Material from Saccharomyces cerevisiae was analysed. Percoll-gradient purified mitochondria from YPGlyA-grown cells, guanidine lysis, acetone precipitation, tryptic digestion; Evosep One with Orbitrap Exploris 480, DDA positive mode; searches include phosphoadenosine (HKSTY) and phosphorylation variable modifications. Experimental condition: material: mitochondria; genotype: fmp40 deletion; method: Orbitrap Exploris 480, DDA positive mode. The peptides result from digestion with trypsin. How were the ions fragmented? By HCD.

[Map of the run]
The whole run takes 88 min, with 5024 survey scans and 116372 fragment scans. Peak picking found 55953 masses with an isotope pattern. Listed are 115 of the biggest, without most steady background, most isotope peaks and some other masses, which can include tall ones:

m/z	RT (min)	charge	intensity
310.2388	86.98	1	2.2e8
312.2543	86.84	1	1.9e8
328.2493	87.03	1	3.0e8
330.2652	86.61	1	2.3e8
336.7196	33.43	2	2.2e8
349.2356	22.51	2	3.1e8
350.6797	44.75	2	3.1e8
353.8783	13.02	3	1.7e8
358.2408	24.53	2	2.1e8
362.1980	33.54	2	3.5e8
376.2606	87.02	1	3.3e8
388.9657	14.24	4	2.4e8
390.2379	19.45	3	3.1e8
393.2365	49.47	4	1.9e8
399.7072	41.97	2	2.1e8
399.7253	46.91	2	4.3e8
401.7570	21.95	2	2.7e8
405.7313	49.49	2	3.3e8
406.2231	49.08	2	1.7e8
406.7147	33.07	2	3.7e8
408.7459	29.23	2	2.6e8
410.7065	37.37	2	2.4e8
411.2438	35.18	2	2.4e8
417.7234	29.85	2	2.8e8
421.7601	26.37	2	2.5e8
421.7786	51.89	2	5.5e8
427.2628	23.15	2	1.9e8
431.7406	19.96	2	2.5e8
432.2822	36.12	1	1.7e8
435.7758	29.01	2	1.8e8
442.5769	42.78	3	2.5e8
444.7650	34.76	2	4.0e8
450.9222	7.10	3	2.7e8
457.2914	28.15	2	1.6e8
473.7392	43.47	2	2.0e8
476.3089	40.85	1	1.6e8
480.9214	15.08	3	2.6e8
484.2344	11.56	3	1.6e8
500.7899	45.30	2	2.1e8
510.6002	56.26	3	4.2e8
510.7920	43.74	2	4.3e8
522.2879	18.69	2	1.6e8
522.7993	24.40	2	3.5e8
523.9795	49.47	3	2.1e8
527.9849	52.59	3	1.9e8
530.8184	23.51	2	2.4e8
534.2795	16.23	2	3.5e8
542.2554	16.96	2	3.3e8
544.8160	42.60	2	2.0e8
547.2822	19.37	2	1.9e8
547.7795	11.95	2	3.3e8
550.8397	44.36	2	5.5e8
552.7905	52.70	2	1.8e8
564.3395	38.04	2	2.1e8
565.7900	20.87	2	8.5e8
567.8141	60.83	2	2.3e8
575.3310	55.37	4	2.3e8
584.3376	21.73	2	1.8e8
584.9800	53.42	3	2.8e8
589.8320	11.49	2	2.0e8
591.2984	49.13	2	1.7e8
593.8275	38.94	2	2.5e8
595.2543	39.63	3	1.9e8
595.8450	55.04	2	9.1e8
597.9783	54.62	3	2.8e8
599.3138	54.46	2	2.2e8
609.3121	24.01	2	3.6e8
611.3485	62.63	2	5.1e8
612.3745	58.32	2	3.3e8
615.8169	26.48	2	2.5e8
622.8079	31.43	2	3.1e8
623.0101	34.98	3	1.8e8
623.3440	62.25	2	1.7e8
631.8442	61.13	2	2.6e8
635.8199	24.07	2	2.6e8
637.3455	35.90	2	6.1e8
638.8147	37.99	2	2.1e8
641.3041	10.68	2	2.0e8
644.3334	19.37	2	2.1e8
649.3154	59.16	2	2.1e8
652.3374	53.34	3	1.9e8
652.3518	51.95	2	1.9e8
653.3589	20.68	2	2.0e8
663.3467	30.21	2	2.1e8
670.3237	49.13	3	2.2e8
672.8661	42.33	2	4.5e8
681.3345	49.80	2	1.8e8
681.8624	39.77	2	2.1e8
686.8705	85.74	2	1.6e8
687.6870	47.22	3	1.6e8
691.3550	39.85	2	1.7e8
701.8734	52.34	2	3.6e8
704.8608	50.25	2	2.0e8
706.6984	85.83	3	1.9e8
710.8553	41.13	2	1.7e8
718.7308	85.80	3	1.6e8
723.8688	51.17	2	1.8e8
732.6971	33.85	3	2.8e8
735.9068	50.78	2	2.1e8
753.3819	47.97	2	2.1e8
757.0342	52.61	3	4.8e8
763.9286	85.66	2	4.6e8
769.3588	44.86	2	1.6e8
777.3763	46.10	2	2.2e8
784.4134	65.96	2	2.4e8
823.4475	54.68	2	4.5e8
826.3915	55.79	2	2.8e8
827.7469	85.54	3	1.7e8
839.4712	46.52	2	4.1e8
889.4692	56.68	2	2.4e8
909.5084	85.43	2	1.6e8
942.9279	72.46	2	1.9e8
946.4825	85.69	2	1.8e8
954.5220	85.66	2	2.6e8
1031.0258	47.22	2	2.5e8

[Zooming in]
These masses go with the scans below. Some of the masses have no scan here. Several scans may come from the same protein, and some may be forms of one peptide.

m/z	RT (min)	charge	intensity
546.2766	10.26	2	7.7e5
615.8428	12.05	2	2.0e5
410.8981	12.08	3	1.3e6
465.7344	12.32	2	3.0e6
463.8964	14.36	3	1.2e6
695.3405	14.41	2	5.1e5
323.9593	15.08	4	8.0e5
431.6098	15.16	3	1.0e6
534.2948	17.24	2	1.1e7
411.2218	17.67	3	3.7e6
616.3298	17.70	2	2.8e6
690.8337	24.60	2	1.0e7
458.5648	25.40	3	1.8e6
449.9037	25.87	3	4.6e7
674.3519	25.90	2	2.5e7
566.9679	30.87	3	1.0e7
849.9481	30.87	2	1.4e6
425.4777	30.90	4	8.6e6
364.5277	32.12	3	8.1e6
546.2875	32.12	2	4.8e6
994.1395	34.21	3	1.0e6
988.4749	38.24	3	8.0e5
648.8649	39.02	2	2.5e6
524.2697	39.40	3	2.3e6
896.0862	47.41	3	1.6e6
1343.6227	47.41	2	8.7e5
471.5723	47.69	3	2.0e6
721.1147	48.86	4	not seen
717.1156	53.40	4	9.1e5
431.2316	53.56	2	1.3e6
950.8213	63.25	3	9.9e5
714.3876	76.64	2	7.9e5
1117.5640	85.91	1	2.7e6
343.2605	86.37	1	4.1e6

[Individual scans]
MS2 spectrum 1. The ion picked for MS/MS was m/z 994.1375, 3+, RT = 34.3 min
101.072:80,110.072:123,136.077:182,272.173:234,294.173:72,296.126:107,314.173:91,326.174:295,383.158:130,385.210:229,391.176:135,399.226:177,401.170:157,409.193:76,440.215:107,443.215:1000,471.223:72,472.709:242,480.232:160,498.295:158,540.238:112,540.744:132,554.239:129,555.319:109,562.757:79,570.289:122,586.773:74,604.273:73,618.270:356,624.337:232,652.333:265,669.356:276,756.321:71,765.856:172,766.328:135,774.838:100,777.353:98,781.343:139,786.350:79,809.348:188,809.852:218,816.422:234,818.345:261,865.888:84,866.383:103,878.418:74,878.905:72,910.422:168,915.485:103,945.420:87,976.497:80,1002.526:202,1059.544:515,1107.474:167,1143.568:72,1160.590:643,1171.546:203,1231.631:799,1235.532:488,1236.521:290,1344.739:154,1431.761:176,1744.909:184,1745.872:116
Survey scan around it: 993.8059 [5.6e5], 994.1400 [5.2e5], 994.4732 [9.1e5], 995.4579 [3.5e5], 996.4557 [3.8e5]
Peak assignments:
imm. Q	101.07
imm. H	110.07
imm. Y	136.08
y2	272.17
b2	294.17
b7(2+)	391.18
int(PSES)	401.17
b3	409.19
b8(2+)	472.71
b4	480.23
b9(2+)	554.24
b10(2+)	618.27
b13-NH3(2+)	766.33
b13(2+)	774.84
b7	781.34
b14-H2O(2+)	809.35
b14-H2O(2+) M+1	809.85
y7	816.42
b14(2+)	818.35
b15-H2O(2+)	865.89
b15-NH3(2+)	866.38
b16(2+)	910.42
y8	915.49
y9	1002.53
y10	1059.54
b9	1107.47
y11-NH3	1143.57
y11	1160.59
y12	1231.63
b10	1235.53
y14	1431.76
Rank 1: HRDAPGM[Oxidation]YYQPSESIATGSVNSETIPR picked at isotope +1
Match probability: 98%
Protein: Large ribosomal subunit protein mL58 (MRPL20, P22354)

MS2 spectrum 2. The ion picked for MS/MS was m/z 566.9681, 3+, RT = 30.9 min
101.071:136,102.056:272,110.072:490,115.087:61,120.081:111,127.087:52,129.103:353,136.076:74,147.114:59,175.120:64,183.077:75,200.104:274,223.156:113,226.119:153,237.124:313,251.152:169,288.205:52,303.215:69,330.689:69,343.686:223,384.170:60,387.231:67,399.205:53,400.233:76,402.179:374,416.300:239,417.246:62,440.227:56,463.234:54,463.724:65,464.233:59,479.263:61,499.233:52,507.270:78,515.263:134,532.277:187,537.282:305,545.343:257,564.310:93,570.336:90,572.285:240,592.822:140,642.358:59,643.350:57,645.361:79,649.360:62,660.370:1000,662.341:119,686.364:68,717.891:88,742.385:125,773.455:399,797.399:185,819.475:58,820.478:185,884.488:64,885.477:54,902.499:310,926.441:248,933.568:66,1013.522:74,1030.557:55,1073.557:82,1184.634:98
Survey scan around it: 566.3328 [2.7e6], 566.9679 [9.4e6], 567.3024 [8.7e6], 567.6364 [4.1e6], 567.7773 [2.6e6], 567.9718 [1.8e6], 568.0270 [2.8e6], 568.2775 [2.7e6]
Peak assignments:
imm. Q	101.07
imm. E	102.06
imm. H	110.07
y1-H2O	129.10
imm. Y	136.08
y1	147.11
int(HL-CO)	223.16
int(PQ)	226.12
a2	237.12
int(HL)	251.15
y2	303.22
y5(2+)	330.69
b3-H2O	384.17
y6(2+)	387.23
b7(2+)	399.21
b3	402.18
y3	416.30
b8(2+)	463.72
y8-NH3(2+)	507.27
b4	515.26
y4	545.34
y9(2+)	564.31
b5	572.29
y10(2+)	592.82
y5-H2O	642.36
y5-NH3	643.35
y11(2+)	649.36
y5	660.37
y12(2+)	717.89
y6	773.46
b7	797.40
y7-H2O	884.49
y7-NH3	885.48
y7	902.50
b8	926.44
y8-NH3	1013.52
y8	1030.56
y10	1184.63
Rank 1: TYHLGPQEIDEIRK
Match probability: 99%
Protein: Large ribosomal subunit protein mL58 (MRPL20, P22354)

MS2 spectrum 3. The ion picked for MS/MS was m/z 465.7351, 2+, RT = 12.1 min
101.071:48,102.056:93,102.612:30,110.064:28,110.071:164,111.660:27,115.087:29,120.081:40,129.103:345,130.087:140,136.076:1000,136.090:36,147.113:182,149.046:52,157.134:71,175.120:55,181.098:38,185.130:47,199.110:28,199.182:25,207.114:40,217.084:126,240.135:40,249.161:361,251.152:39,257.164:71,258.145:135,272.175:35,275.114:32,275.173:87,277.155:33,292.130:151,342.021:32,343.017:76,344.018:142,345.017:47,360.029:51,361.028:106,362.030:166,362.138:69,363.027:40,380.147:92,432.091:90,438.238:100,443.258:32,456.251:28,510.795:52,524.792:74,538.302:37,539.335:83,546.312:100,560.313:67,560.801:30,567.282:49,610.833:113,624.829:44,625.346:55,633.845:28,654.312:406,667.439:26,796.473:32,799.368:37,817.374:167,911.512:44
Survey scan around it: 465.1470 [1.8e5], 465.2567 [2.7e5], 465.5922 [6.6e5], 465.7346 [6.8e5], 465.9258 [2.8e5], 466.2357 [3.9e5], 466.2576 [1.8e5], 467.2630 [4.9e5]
Peak assignments:
imm. Q	101.07
imm. E	102.06
y1-H2O	129.10
y1-NH3	130.09
imm. Y	136.08
y1	147.11
int(SE)	217.08
a2	249.16
y2-H2O	257.16
y2-NH3	258.15
y2	275.17
b2	277.16
int(YQ)	292.13
int(YSE-H2O)	362.14
int(YSE)	380.15
y3	438.24
y4	567.28
y5	654.31
y6-H2O	799.37
y6	817.37
Rank 1: LYSEYQK
Match probability: 99%
Protein: ARS-binding factor 2, mitochondrial (ABF2, Q02486)

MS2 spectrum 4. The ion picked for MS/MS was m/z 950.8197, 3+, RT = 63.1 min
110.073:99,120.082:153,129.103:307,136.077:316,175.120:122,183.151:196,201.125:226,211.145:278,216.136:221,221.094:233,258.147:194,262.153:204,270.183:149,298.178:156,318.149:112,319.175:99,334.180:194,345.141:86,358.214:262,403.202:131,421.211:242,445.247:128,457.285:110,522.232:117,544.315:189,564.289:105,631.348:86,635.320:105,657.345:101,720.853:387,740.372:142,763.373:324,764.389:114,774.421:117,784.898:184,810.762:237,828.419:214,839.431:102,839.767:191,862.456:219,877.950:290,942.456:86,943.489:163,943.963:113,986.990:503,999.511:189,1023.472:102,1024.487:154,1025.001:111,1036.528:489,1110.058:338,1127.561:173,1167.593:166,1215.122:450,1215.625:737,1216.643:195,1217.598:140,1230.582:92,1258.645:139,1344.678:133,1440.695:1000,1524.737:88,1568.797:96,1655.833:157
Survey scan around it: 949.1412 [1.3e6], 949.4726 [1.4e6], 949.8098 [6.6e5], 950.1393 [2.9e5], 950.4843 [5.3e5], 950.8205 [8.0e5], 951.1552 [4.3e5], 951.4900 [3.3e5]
Peak assignments:
imm. H	110.07
imm. F	120.08
imm. Y	136.08
y1	175.12
int(PL-CO)	183.15
int(IS)	201.13
int(PL)	211.15
int(SK)	216.14
b2	221.09
int(GIS)	258.15
y2	262.15
int(ISP)	298.18
int(VSM)	318.15
b3	334.18
int(SEQ)	345.14
int(PLF)	358.21
b4-H2O	403.20
b4	421.21
int(SPLF)	445.25
int(PLFV)	457.29
y4	522.23
int(PLFVS)	544.32
y9(2+)	564.29
b6	631.35
y5	635.32
y12(2+)	720.85
y6	763.37
y13(2+)	784.90
y14(2+)	828.42
y22(3+)	839.43
y22(3+) M+1	839.77
y7	862.46
y15(2+)	877.95
y17(2+)	986.99
y8	999.51
y18(2+)	1036.53
y19(2+)	1110.06
y9	1127.56
y21(2+)	1215.12
y21(2+) M+1	1215.63
y22(2+)	1258.65
y12	1440.70
y13	1568.80
y14	1655.83
Rank 1: YGISPLFVSMVSKPSEQHVQIMESR picked at isotope +1
Match probability: 99%
Protein: Large ribosomal subunit protein mL58 (MRPL20, P22354)

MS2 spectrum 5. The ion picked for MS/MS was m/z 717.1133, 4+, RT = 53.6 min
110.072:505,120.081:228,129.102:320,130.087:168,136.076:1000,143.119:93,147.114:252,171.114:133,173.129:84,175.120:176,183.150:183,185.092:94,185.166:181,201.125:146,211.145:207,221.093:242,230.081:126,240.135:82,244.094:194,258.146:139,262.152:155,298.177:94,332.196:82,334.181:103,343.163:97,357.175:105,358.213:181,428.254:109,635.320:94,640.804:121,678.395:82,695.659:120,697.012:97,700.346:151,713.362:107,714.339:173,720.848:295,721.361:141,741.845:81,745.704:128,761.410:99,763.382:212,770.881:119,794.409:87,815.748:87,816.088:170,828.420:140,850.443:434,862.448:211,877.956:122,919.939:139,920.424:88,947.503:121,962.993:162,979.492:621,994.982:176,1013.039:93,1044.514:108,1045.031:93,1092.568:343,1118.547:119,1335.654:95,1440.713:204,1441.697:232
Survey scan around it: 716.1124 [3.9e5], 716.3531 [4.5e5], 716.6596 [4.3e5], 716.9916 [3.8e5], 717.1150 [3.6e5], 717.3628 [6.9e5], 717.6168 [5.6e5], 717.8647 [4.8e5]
Peak assignments:
imm. H	110.07
imm. F	120.08
imm. Y	136.08
y1	175.12
b2	221.09
int(GIS-H2O)	240.14
int(GIS)	258.15
y2	262.15
int(ISP)	298.18
b3	334.18
int(PLF)	358.21
y5	635.32
y12(2+)	720.85
y19(3+)	745.70
y6	763.38
y21(3+)	815.75
y21(3+) M+1	816.09
y14(2+)	828.42
y7	862.45
y15(2+)	877.96
y17(2+)	994.98
y18(2+)	1044.51
y12	1440.71
Rank 1: YGISPLFVSM[Oxidation]VSKPSEQHVQIMESR
Match probability: 99%
Protein: Large ribosomal subunit protein mL58 (MRPL20, P22354)

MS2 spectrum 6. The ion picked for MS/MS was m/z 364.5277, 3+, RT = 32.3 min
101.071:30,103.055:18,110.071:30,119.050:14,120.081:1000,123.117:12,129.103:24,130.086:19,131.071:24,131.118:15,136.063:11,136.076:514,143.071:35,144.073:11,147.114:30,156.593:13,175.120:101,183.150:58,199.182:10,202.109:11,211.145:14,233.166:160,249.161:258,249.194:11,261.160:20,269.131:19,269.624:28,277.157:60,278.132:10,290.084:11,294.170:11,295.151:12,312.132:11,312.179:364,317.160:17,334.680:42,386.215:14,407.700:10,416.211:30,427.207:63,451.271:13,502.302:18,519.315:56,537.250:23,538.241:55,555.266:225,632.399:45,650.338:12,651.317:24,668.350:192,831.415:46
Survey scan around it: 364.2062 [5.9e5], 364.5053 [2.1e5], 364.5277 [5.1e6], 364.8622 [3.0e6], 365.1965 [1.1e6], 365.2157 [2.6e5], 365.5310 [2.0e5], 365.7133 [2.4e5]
Peak assignments:
imm. Q	101.07
imm. H	110.07
imm. F	120.08
imm. Y	136.08
y2(2+)	156.59
y1	175.12
a2	233.17
int(LY-CO)	249.16
b2	261.16
y4-H2O(2+)	269.13
y4-NH3(2+)	269.62
int(LY)	277.16
y2-H2O	294.17
y2-NH3	295.15
y2	312.18
y5(2+)	334.68
y6-NH3(2+)	407.70
y6(2+)	416.21
y3	427.21
y4-H2O	537.25
y4-NH3	538.24
y4	555.27
y5-H2O	650.34
y5	668.35
y6	831.42
Rank 1: FLYLQDHR
Match probability: 99%
Protein: ARS-binding factor 2, mitochondrial (ABF2, Q02486)

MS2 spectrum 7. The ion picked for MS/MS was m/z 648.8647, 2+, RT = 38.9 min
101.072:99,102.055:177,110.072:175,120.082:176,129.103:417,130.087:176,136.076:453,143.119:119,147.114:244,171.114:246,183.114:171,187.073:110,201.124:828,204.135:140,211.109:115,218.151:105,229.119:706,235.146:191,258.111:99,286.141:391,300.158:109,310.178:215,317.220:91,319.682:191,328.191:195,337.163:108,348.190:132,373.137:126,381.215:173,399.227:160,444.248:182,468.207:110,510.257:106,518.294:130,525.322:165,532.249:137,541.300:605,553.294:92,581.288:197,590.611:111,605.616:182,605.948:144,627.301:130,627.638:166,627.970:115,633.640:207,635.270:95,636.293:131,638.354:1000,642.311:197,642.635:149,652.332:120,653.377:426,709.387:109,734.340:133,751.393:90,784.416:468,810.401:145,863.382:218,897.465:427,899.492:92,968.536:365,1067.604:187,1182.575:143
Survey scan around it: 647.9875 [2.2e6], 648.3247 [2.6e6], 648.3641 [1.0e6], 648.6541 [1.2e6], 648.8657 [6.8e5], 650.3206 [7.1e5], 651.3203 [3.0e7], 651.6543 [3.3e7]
Peak assignments:
a1	102.06
imm. H	110.07
y1-H2O	129.10
y1-NH3	130.09
y1	147.11
a2	201.12
y2	204.14
b2-H2O	211.11
b2	229.12
b3-H2O	310.18
y3	317.22
b3	328.19
int(GAHA)	337.16
b4-H2O	381.22
b4	399.23
y5	525.32
y7	653.38
y8	784.42
y10	968.54
y11	1067.60
Rank 1: EVVALMGAHALGK picked at isotope +1
Match probability: 90%
Protein: Cytochrome c peroxidase, mitochondrial (CCP1, P00431)

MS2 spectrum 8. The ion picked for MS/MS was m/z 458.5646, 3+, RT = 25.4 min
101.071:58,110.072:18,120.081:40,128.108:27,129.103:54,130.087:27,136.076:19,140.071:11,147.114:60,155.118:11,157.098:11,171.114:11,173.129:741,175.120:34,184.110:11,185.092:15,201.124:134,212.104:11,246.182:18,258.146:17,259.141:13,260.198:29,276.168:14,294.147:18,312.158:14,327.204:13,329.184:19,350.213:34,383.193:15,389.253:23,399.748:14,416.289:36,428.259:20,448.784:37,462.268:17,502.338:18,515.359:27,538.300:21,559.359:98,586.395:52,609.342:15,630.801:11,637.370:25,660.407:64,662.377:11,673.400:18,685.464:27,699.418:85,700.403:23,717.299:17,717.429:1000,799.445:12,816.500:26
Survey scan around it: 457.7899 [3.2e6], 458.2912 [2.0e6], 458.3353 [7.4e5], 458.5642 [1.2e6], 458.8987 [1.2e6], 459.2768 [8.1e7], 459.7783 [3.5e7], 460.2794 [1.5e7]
Peak assignments:
imm. H	110.07
y1-H2O	129.10
y1-NH3	130.09
y1	147.11
b2	171.11
y2	246.18
a3	258.15
y12(2+)	630.80
y6	662.38
Rank 1: IGDSAMHSLDTVK
Match probability: 90%
Protein: Mitochondrial magnesium exporter 1 (MME1, Q03829)

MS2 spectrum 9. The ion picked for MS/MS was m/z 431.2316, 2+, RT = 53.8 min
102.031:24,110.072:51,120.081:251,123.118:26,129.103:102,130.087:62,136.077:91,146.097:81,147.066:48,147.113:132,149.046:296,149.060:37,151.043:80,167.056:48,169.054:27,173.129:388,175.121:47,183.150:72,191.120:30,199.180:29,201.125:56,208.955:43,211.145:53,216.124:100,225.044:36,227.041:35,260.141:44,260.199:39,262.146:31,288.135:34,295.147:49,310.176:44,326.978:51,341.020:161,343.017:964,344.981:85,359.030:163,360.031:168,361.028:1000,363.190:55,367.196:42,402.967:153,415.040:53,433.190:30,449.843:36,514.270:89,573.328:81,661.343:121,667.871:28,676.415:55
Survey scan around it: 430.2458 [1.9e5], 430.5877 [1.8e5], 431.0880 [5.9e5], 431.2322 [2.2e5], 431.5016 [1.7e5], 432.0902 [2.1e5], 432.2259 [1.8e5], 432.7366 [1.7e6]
Peak assignments:
imm. F	120.08
y1-H2O	129.10
y1-NH3	130.09
imm. Y	136.08
y1	147.11
a2	173.13
b2	201.13
y2	310.18
y3	367.20
y4	514.27
y5	661.34
Rank 1: SLFFGYK
Match probability: 99%
Protein: Mitochondrial magnesium exporter 1 (MME1, Q03829)

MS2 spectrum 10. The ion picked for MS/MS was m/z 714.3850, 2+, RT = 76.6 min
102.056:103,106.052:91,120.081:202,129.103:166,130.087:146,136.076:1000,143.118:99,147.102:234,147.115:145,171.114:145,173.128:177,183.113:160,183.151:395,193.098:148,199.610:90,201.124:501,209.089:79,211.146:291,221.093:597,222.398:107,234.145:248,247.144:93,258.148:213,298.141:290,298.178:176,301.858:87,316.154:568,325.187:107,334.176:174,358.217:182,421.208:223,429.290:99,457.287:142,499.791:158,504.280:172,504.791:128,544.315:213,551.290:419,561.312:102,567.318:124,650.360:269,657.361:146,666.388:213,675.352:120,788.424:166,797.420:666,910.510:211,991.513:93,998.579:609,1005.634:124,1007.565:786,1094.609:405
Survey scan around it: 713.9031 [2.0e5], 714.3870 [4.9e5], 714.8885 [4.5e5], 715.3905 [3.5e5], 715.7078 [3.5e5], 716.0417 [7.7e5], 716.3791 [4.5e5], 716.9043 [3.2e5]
Peak assignments:
imm. F	120.08
y1-H2O	129.10
y1-NH3	130.09
imm. Y	136.08
int(GI-CO)	143.12
y1	147.12
int(GI)	171.11
int(IS-CO)	173.13
int(IS-H2O)	183.11
int(PL-CO)	183.15
a2	193.10
int(IS)	201.12
int(PL)	211.15
b2	221.09
y2	234.15
int(FV)	247.14
int(GIS)	258.15
int(ISP)	298.18
b3	334.18
int(PLF)	358.22
b4	421.21
y9(2+)	504.28
int(PLFVS)	544.32
y5	551.29
y6	650.36
int(PLFVSM)	675.35
y7	797.42
y8	910.51
y9	1007.57
y10	1094.61
Rank 1: YGISPLFVSMVSK
Match probability: 99%
Protein: Large ribosomal subunit protein mL58 (MRPL20, P22354)

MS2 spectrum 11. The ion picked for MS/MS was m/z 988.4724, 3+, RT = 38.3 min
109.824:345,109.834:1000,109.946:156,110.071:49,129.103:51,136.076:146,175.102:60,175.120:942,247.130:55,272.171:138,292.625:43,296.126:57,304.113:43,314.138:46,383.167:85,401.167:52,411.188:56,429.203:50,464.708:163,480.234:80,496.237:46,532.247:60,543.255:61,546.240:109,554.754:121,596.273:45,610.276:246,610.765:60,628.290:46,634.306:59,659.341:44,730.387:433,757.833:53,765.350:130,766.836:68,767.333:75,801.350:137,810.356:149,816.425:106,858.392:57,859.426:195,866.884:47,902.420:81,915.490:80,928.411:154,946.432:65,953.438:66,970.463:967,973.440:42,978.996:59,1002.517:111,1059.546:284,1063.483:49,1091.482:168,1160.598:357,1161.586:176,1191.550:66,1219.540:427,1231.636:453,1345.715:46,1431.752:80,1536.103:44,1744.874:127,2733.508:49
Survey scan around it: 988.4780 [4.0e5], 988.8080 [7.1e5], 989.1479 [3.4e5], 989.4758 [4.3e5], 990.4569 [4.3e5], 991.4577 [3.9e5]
Peak assignments:
imm. H	110.07
imm. Y	136.08
y1	175.12
y2	272.17
int(PSE-H2O)	296.13
int(SES)	304.11
int(PSE)	314.14
int(PSES)	401.17
b8(2+)	464.71
b4	480.23
b9(2+)	546.24
b10(2+)	610.28
b6	634.31
b13-H2O(2+)	757.83
b7	765.35
b13(2+)	766.84
b13(2+) M+1	767.33
b14-H2O(2+)	801.35
b14(2+)	810.36
y7	816.43
b15-NH3(2+)	858.39
b15(2+)	866.88
b16(2+)	902.42
y8	915.49
b8	928.41
y9	1002.52
y10	1059.55
a9	1063.48
b9	1091.48
y11	1160.60
a10	1191.55
b10	1219.54
y12	1231.64
y14	1431.75
y17	1744.87
Rank 1: HRDAPGMYYQPSESIATGSVNSETIPR
Match probability: 99%
Protein: Large ribosomal subunit protein mL58 (MRPL20, P22354)

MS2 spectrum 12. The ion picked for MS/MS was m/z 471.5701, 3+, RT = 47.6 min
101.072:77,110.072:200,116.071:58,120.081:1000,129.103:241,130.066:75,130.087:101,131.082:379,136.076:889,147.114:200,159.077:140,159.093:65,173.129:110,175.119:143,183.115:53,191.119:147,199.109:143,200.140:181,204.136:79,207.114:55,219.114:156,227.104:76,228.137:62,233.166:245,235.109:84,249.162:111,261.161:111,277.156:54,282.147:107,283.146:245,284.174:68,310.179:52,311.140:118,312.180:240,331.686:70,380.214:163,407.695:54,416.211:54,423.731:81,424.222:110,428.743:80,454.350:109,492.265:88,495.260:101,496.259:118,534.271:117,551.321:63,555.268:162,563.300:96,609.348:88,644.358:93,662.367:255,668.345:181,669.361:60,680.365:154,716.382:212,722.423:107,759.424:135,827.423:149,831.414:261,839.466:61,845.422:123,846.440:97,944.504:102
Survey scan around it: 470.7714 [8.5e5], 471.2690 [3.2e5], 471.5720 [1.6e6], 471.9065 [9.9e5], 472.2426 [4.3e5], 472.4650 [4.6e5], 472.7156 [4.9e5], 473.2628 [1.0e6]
Against scan 6, the neutral mass is about 321.13 Da heavier. Shared peaks include that scan's y1, y2, y4, y5, y6 and y6(2+).
Peak assignments:
imm. Q	101.07
imm. H	110.07
imm. F	120.08
a2	131.08
imm. Y	136.08
b2	159.08
y1	175.12
y2	312.18
y6-NH3(2+)	407.70
y6(2+)	416.21
int(YFL)	424.22
int(AYFL)	495.26
y4	555.27
y5	668.35
y6	831.41
y7	944.50
Rank 1: SAYFLYLQDHR
Match probability: 99%
Protein: ARS-binding factor 2, mitochondrial (ABF2, Q02486)

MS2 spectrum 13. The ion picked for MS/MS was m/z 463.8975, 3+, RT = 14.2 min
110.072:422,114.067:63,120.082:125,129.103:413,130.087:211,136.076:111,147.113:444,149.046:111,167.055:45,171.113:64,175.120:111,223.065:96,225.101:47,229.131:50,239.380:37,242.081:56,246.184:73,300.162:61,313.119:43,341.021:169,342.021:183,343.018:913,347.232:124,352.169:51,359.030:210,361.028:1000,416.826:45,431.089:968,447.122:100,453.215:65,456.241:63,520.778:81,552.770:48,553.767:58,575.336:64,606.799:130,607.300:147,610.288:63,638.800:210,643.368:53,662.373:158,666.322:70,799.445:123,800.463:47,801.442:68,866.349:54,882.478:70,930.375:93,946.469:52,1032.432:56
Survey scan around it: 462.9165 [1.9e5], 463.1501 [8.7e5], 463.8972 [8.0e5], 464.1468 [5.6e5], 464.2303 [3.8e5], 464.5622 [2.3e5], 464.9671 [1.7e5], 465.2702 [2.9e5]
Compared with scan 8, the neutral mass is about 16.00 Da heavier. Recurring here: that scan's b2, y1, y2 and y6. Shifted by that mass, divided by the ion's charge: scan 8's y12(2+) to 638.80.
Peak assignments:
imm. H	110.07
y1-H2O	129.10
y1-NH3	130.09
y1	147.11
b2	171.11
y2	246.18
y3	347.23
y10-CH4SO(2+)	520.78
y10(2+)	552.77
y5	575.34
y12-CH4SO(2+)	606.80
y12-CH4SO(2+) M+1	607.30
y11(2+)	610.29
y12(2+)	638.80
y6	662.37
y7	799.45
y8	946.47
Rank 1: IGDSAM[Oxidation]HSLDTVK
Match probability: 99%
Protein: Mitochondrial magnesium exporter 1 (MME1, Q03829)

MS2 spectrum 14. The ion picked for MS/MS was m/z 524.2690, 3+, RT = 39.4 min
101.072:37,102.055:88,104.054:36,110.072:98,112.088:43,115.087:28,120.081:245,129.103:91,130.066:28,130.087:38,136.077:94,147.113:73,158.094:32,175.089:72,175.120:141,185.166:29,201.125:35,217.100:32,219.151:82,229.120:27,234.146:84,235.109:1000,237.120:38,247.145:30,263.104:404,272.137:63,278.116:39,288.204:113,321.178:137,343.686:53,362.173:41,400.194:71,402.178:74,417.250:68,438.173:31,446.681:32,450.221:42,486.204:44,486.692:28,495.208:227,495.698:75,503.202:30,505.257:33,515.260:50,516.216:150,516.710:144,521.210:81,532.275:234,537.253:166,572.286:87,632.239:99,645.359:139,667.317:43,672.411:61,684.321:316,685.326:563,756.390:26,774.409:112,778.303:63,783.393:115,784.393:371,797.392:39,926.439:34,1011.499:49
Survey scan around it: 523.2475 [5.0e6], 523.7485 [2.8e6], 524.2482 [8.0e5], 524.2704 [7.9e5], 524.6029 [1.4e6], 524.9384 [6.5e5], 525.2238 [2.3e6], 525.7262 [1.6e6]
Compared with scan 2, this peptide measures about 128.10 Da lighter. Recurring here: scan 2's b3, b4, b5, b7 and b8. Shifted by that mass: that scan's y2 to 175.12 (y1 here), y3 to 288.20 (y2 here), y4 to 417.25 (y3 here), y5 to 532.28 (y4 here), y6 to 645.36 (y5 here).
Peak assignments:
imm. Q	101.07
imm. E	102.06
imm. H	110.07
imm. R-NH3	112.09
imm. Y	136.08
y1-NH3	158.09
y1	175.12
a2	237.12
y2	288.20
b3	402.18
y3	417.25
b4	515.26
y4	532.28
b5	572.29
y5	645.36
y6-H2O	756.39
y6	774.41
b7	797.39
b8	926.44
Rank 1: TYHLGPQEIDEIR
Match probability: 99%
Protein: Large ribosomal subunit protein mL58 (MRPL20, P22354)
Probable second peptide in the scan: DFVFSESSK, charge 2, m/z 523.25; its peaks: y1 147.11, y2 234.15, b2 263.10, y3 321.18, b3 362.17, y4 450.22, y5 537.25, y6 684.32, y7 783.39

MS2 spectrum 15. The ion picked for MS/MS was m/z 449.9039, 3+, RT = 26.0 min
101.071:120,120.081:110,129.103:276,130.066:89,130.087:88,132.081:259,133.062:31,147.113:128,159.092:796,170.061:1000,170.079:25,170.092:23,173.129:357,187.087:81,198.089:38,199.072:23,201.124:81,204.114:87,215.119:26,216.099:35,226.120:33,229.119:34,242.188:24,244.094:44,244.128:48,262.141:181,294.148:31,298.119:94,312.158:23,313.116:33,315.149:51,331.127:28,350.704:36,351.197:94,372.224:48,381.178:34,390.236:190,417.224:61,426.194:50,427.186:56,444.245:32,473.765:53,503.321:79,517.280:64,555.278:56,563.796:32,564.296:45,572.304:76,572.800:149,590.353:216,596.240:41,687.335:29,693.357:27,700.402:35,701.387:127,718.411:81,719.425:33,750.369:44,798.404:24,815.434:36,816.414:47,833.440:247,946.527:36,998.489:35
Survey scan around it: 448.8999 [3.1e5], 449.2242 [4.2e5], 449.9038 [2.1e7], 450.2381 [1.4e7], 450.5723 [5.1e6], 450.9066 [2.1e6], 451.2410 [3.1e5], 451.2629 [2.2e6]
Peak assignments:
imm. Q	101.07
y1-H2O	129.10
y1-NH3	130.09
y1	147.11
imm. W	159.09
int(SL-CO)	173.13
int(QS-H2O)	198.09
int(SL)	201.12
int(QS)	216.10
int(LD)	229.12
int(IK)	242.19
int(DQ)	244.09
y2-H2O	244.13
y2	262.14
b2-NH3	298.12
int(DQS-H2O)	313.12
b2	315.15
int(DQS)	331.13
y6-H2O(2+)	350.70
y6-NH3(2+)	351.20
y3-H2O	372.22
y3	390.24
y7(2+)	417.22
int(SIKD)	444.25
y8(2+)	473.77
y4	503.32
y9(2+)	517.28
y10-H2O(2+)	572.30
y10-NH3(2+)	572.80
y5	590.35
y6-H2O	700.40
y6-NH3	701.39
y6	718.41
y7-H2O	815.43
y7-NH3	816.41
y7	833.44
y8	946.53
Rank 1: WQSLDQSIKDK
Match probability: 99%
Protein: ARS-binding factor 2, mitochondrial (ABF2, Q02486)

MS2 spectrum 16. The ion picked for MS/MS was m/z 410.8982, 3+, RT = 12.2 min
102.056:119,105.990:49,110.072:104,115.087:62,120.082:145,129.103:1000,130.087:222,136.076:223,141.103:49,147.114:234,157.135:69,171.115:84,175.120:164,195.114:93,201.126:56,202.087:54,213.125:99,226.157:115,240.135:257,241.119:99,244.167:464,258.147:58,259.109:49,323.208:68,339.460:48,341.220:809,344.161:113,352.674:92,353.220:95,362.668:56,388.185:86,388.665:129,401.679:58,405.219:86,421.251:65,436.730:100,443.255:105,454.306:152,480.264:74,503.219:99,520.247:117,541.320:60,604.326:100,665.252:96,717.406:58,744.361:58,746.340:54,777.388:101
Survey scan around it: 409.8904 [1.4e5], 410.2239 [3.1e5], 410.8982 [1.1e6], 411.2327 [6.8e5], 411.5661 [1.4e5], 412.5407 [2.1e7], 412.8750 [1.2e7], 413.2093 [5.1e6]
Peak assignments:
imm. E	102.06
imm. F	120.08
y1-H2O	129.10
y1-NH3	130.09
y1	147.11
y3(2+)	171.12
int(PP)	195.11
y2-H2O	226.16
b2-H2O	240.14
b2-NH3	241.12
y2	244.17
b2	258.15
y3-H2O	323.21
y3	341.22
b3-NH3	388.19
b3	405.22
b7-H2O(2+)	436.73
y4	454.31
b4-NH3	503.22
b4	520.25
b6	777.39
Rank 1: KEFDEKLPPK
Match probability: 99%
Protein: ARS-binding factor 2, mitochondrial (ABF2, Q02486)

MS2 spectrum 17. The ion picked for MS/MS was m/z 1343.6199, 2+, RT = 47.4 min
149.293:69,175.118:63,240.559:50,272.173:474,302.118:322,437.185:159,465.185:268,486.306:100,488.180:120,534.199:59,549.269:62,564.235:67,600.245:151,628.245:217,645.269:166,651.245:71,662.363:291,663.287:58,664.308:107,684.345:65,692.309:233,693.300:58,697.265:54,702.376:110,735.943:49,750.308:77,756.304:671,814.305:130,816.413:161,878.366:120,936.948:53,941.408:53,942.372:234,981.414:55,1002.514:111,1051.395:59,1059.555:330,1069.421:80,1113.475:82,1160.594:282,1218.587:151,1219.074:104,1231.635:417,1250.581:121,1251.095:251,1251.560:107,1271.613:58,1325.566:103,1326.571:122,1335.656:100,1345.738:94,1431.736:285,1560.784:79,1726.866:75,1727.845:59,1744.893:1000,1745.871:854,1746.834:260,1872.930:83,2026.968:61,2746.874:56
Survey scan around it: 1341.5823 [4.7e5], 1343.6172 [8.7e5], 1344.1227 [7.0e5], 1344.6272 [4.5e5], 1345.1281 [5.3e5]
Compared with scan 11, the neutral mass is about 277.17 Da lighter. The peaks in common include scan 11's y2, y7, y9, y10, y11, y12, y14 and y17. Shifted by that mass: that scan's b7 to 488.18 (b5 here), b8 to 651.25 (b6 here), b9 to 814.31 (b7 here), b10 to 942.37 (b8 here).
Peak assignments:
y1	175.12
y2	272.17
int(PGM[Oxidation])	302.12
y4	486.31
b5	488.18
int(PGM[Oxidation]YY)	628.25
b6	651.25
y6	702.38
b7-CH4SO	750.31
int(PGM[Oxidation]YYQ)	756.30
b7	814.31
y7	816.41
b8-CH4SO	878.37
b8	942.37
y9	1002.51
y10	1059.56
y11	1160.59
y23-CH4SO(2+)	1218.59
y12	1231.64
y23(2+)	1250.58
y14	1431.74
y15	1560.78
y17-H2O	1726.87
y17-NH3	1727.85
y17	1744.89
y18	1872.93
Rank 1: DAPGM[Oxidation]YYQPSESIATGSVNSETIPR
Match probability: 99%
Protein: Large ribosomal subunit protein mL58 (MRPL20, P22354)

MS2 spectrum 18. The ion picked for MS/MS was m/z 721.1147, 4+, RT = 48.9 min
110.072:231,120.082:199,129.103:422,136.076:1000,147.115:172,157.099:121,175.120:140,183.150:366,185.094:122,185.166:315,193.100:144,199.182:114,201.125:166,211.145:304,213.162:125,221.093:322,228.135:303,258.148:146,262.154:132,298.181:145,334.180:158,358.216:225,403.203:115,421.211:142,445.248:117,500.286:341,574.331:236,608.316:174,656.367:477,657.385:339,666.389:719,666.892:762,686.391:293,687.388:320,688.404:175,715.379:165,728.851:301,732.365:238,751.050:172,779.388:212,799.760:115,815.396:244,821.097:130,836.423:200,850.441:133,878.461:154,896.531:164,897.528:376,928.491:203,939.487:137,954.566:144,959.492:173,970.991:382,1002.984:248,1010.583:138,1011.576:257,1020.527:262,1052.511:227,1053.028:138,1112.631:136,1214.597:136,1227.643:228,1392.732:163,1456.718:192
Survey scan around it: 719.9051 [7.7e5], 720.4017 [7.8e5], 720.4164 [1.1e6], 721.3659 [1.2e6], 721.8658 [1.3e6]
Against scan 5, the neutral mass is about 16.01 Da heavier. The peaks in common include that scan's b2, b3, y1 and y2. Moved by the same mass, divided by the ion's charge: scan 5's y6 to 779.39, y7 to 878.46, y12 to 1456.72, y12(2+) to 728.85, y14(2+) to 836.42.
Peak assignments:
imm. H	110.07
imm. F	120.08
imm. Y	136.08
y1	175.12
a2	193.10
b2	221.09
int(GIS)	258.15
y2	262.15
b3	334.18
int(PLF)	358.22
b4-H2O	403.20
b4	421.21
int(SPLF)	445.25
y6-CH4SO	715.38
y12(2+)	728.85
y19(3+)	751.05
y6	779.39
y21(3+)	821.10
y14(2+)	836.42
y7	878.46
y17-CH4SO(2+)	970.99
y17(2+)	1002.98
y18(2+)	1052.51
y12	1456.72
Rank 1: YGISPLFVSM[Oxidation]VSKPSEQHVQIM[Oxidation]ESR
Match probability: 90%
Protein: Large ribosomal subunit protein mL58 (MRPL20, P22354)

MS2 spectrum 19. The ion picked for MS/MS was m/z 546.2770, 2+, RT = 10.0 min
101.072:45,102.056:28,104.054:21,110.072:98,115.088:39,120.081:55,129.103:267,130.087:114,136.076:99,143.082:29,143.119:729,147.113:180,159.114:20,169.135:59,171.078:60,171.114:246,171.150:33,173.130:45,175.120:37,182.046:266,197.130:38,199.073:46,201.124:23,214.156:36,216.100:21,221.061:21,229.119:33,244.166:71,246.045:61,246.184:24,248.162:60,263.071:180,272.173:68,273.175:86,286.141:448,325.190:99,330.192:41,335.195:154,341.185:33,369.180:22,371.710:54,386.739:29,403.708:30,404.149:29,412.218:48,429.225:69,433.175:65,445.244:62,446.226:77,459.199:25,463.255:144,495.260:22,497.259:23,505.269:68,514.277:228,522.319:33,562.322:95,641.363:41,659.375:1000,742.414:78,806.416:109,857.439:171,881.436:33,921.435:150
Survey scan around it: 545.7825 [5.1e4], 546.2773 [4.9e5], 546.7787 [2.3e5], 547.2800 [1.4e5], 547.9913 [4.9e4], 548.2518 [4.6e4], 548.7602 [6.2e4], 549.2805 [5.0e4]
Peak assignments:
imm. Q	101.07
imm. M	104.05
y1-H2O	129.10
y1-NH3	130.09
a2	143.12
y1	147.11
int(PV-CO)	169.14
b2	171.11
int(PV)	197.13
int(LD-CO)	201.12
int(QS)	216.10
int(LD)	229.12
y2	248.16
int(DM[Oxidation])	263.07
b3	286.14
int(PVQ)	325.19
y6(2+)	330.19
y3	335.20
b4-CH4SO	369.18
y7-CH4SO(2+)	371.71
y7(2+)	403.71
int(PVQS)	412.22
b4	433.18
y4-H2O	445.24
y4-NH3	446.23
y4	463.26
precursor-CH4SO(2+)	514.28
y5	562.32
y6-H2O	641.36
y6	659.38
y7-CH4SO	742.41
y7	806.42
y8-CH4SO	857.44
b9-CH4SO	881.44
y8	921.44
Rank 1: GLDM[Oxidation]PVQSTK
Match probability: 99%
Protein: Large ribosomal subunit protein mL58 (MRPL20, P22354)

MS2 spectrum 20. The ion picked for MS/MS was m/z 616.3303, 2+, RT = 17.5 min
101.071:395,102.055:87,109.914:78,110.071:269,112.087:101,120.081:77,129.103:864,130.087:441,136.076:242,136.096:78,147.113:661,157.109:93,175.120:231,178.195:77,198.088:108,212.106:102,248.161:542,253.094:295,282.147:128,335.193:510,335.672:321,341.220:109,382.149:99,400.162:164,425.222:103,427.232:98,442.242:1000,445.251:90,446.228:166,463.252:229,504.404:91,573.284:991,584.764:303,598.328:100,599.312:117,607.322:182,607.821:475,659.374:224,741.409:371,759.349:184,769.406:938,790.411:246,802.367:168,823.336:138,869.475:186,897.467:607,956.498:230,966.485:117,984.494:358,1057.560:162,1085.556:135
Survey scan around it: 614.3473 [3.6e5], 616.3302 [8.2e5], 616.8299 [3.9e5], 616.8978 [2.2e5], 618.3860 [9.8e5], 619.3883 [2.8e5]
Relative to scan 19, this peptide measures about 140.11 Da heavier. The peaks in common include scan 19's y1, y2, y3, y4 and y6. Shifted by that mass: scan 19's b4 to 573.28 (b5 here).
Peak assignments:
imm. Q	101.07
imm. R-NH3	112.09
y1-H2O	129.10
y1-NH3	130.09
y1	147.11
y2	248.16
y3	335.19
b6(2+)	335.67
b4	442.24
y4-NH3	446.23
y4	463.25
b5	573.28
precursor-H2O(2+)	607.32
precursor-NH3(2+)	607.82
y6	659.37
a7	741.41
b7	769.41
y7	790.41
b8	897.47
a9	956.50
b9-H2O	966.49
b9	984.49
Rank 1: RGLDMPVQSTK
Match probability: 99%
Protein: Large ribosomal subunit protein mL58 (MRPL20, P22354)

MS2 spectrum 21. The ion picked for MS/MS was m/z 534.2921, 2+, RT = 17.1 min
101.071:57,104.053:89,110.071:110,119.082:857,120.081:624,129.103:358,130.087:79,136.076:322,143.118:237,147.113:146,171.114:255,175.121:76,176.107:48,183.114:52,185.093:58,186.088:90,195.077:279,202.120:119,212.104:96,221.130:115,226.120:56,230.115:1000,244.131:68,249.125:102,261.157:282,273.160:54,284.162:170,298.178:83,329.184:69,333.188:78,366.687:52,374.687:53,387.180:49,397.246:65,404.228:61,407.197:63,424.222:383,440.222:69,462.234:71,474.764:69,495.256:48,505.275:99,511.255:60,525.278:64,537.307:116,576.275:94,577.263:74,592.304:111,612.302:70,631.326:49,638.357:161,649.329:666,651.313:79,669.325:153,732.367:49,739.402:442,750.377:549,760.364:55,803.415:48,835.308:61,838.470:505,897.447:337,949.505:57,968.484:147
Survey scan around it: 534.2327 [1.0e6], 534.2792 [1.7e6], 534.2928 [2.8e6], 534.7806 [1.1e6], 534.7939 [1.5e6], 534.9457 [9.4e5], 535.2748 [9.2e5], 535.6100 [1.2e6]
Peak assignments:
imm. Q	101.07
y1-H2O	129.10
y1-NH3	130.09
imm. Y	136.08
y1	147.11
a2	202.12
b2-H2O	212.10
b2	230.12
y2-NH3	244.13
y2	261.16
b3	329.18
y3-NH3	407.20
y3	424.22
y8-H2O(2+)	474.76
y4	537.31
y5	638.36
y6	739.40
y7	838.47
y8-NH3	949.51
Rank 1: TQVTTIYNK
Match probability: 99%
Protein: Large ribosomal subunit protein mL58 (MRPL20, P22354)
Probable second peptide in the scan: VAFTGSTATGR, charge 2, m/z 534.28; its peaks: b2 171.11, y1 175.12, y3 333.19, y4 404.23, y5 505.28, y6 592.30, y7 649.33, y8 750.38, y9 897.45, y10 968.48

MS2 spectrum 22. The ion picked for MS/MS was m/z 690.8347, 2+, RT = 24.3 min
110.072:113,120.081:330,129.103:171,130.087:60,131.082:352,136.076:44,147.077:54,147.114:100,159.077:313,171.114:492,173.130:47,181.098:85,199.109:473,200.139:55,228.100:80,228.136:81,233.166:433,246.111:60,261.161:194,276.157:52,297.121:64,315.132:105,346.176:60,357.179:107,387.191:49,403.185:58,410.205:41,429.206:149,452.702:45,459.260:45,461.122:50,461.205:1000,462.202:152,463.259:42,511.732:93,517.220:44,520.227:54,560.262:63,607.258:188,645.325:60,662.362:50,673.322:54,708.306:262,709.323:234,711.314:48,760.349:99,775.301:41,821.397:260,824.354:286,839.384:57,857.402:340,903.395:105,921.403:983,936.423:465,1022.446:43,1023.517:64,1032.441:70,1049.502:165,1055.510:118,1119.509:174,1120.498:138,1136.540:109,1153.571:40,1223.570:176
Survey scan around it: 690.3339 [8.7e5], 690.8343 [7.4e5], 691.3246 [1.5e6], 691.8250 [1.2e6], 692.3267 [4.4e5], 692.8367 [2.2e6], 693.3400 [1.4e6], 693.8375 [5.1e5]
Peak assignments: -
Rank 1: no peptide assigned
Part of the spectrum fits: SASSLDLTSDEEK, charge 2, m/z 691.32; its peaks: y1 147.11, b2 159.08, b3 246.11, y2 276.16, y4 520.23, y5 607.26, y6 708.31, y9 1049.50, y11 1223.57

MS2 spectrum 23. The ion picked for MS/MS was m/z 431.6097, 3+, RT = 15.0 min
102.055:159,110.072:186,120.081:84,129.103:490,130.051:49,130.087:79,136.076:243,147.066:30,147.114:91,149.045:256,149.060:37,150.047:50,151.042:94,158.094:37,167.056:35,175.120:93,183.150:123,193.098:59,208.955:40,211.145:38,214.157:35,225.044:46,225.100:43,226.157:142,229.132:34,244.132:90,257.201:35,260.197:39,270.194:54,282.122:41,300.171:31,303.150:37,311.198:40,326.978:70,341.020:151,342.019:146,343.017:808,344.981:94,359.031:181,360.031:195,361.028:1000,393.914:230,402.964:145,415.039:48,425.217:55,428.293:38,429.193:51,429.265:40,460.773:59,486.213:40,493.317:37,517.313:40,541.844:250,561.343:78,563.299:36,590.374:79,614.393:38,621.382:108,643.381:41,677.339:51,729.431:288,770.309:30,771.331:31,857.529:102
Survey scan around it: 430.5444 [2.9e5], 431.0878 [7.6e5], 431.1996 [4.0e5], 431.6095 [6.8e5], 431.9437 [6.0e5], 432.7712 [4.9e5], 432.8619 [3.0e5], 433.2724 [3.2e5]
Peak assignments:
imm. F	120.08
y1-H2O	129.10
y1-NH3	130.09
y1	147.11
a2	183.15
b2	211.15
y2	260.20
y11(3+)	393.91
y8(2+)	429.27
y9(2+)	493.32
b10(2+)	517.31
y10(2+)	541.84
y5	561.34
y11(2+)	590.37
y7	729.43
y8	857.53
Rank 1: LPPKKPAGPFIK
Match probability: 99%
Protein: ARS-binding factor 2, mitochondrial (ABF2, Q02486)

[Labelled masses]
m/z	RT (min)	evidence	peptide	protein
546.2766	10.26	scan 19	GLDM[Oxidation]PVQSTK	MRPL20
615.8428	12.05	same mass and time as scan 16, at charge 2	KEFDEKLPPK	ABF2
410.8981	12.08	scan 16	KEFDEKLPPK	ABF2
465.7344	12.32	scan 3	LYSEYQK	ABF2
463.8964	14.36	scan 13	IGDSAM[Oxidation]HSLDTVK	MME1
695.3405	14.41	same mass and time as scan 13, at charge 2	IGDSAM[Oxidation]HSLDTVK	MME1
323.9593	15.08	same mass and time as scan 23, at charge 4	LPPKKPAGPFIK	ABF2
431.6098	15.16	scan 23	LPPKKPAGPFIK	ABF2
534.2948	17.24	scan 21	TQVTTIYNK	MRPL20
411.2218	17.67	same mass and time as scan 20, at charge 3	RGLDMPVQSTK	MRPL20
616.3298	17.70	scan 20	RGLDMPVQSTK	MRPL20
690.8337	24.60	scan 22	no label	-
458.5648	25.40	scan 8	IGDSAMHSLDTVK	MME1
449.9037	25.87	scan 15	WQSLDQSIKDK	ABF2
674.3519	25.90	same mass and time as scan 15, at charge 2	WQSLDQSIKDK	ABF2
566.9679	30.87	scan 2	TYHLGPQEIDEIRK	MRPL20
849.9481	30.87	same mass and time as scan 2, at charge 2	TYHLGPQEIDEIRK	MRPL20
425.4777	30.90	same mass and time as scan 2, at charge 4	TYHLGPQEIDEIRK	MRPL20
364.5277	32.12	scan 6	FLYLQDHR	ABF2
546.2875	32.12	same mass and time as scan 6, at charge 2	FLYLQDHR	ABF2
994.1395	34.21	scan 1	HRDAPGM[Oxidation]YYQPSESIATGSVNSETIPR picked at isotope +1	MRPL20
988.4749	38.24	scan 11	HRDAPGMYYQPSESIATGSVNSETIPR	MRPL20
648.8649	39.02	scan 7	EVVALMGAHALGK picked at isotope +1	CCP1
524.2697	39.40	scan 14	TYHLGPQEIDEIR	MRPL20
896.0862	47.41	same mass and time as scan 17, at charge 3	DAPGM[Oxidation]YYQPSESIATGSVNSETIPR	MRPL20
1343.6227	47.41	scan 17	DAPGM[Oxidation]YYQPSESIATGSVNSETIPR	MRPL20
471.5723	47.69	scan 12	SAYFLYLQDHR	ABF2
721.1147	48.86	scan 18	YGISPLFVSM[Oxidation]VSKPSEQHVQIM[Oxidation]ESR	MRPL20
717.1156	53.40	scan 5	YGISPLFVSM[Oxidation]VSKPSEQHVQIMESR	MRPL20
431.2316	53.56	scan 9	SLFFGYK	MME1
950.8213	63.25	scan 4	YGISPLFVSMVSKPSEQHVQIMESR picked at isotope +1	MRPL20
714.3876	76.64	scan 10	YGISPLFVSMVSK	MRPL20
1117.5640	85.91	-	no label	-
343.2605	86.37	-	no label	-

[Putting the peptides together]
- Scans 1, 2, 4, 5, 10, 11, 14, 17, 18, 19, 20 and 21: 9 peptides of Large ribosomal subunit protein mL58 (MRPL20, P22354). These scans cover residues 26-34, 47-73, 83-93, 111-124 and 142-166 of its 195 residues.
- Scans 3, 6, 12, 15, 16 and 23: 6 peptides of ARS-binding factor 2, mitochondrial (ABF2, Q02486). These scans cover residues 48-58, 99-105, 108-125 and 154-164 of its 183 residues.
- Scans 8, 9 and 13: 2 peptides of Mitochondrial magnesium exporter 1 (MME1, Q03829). These scans cover residues 66-78 and 211-217 of its 368 residues.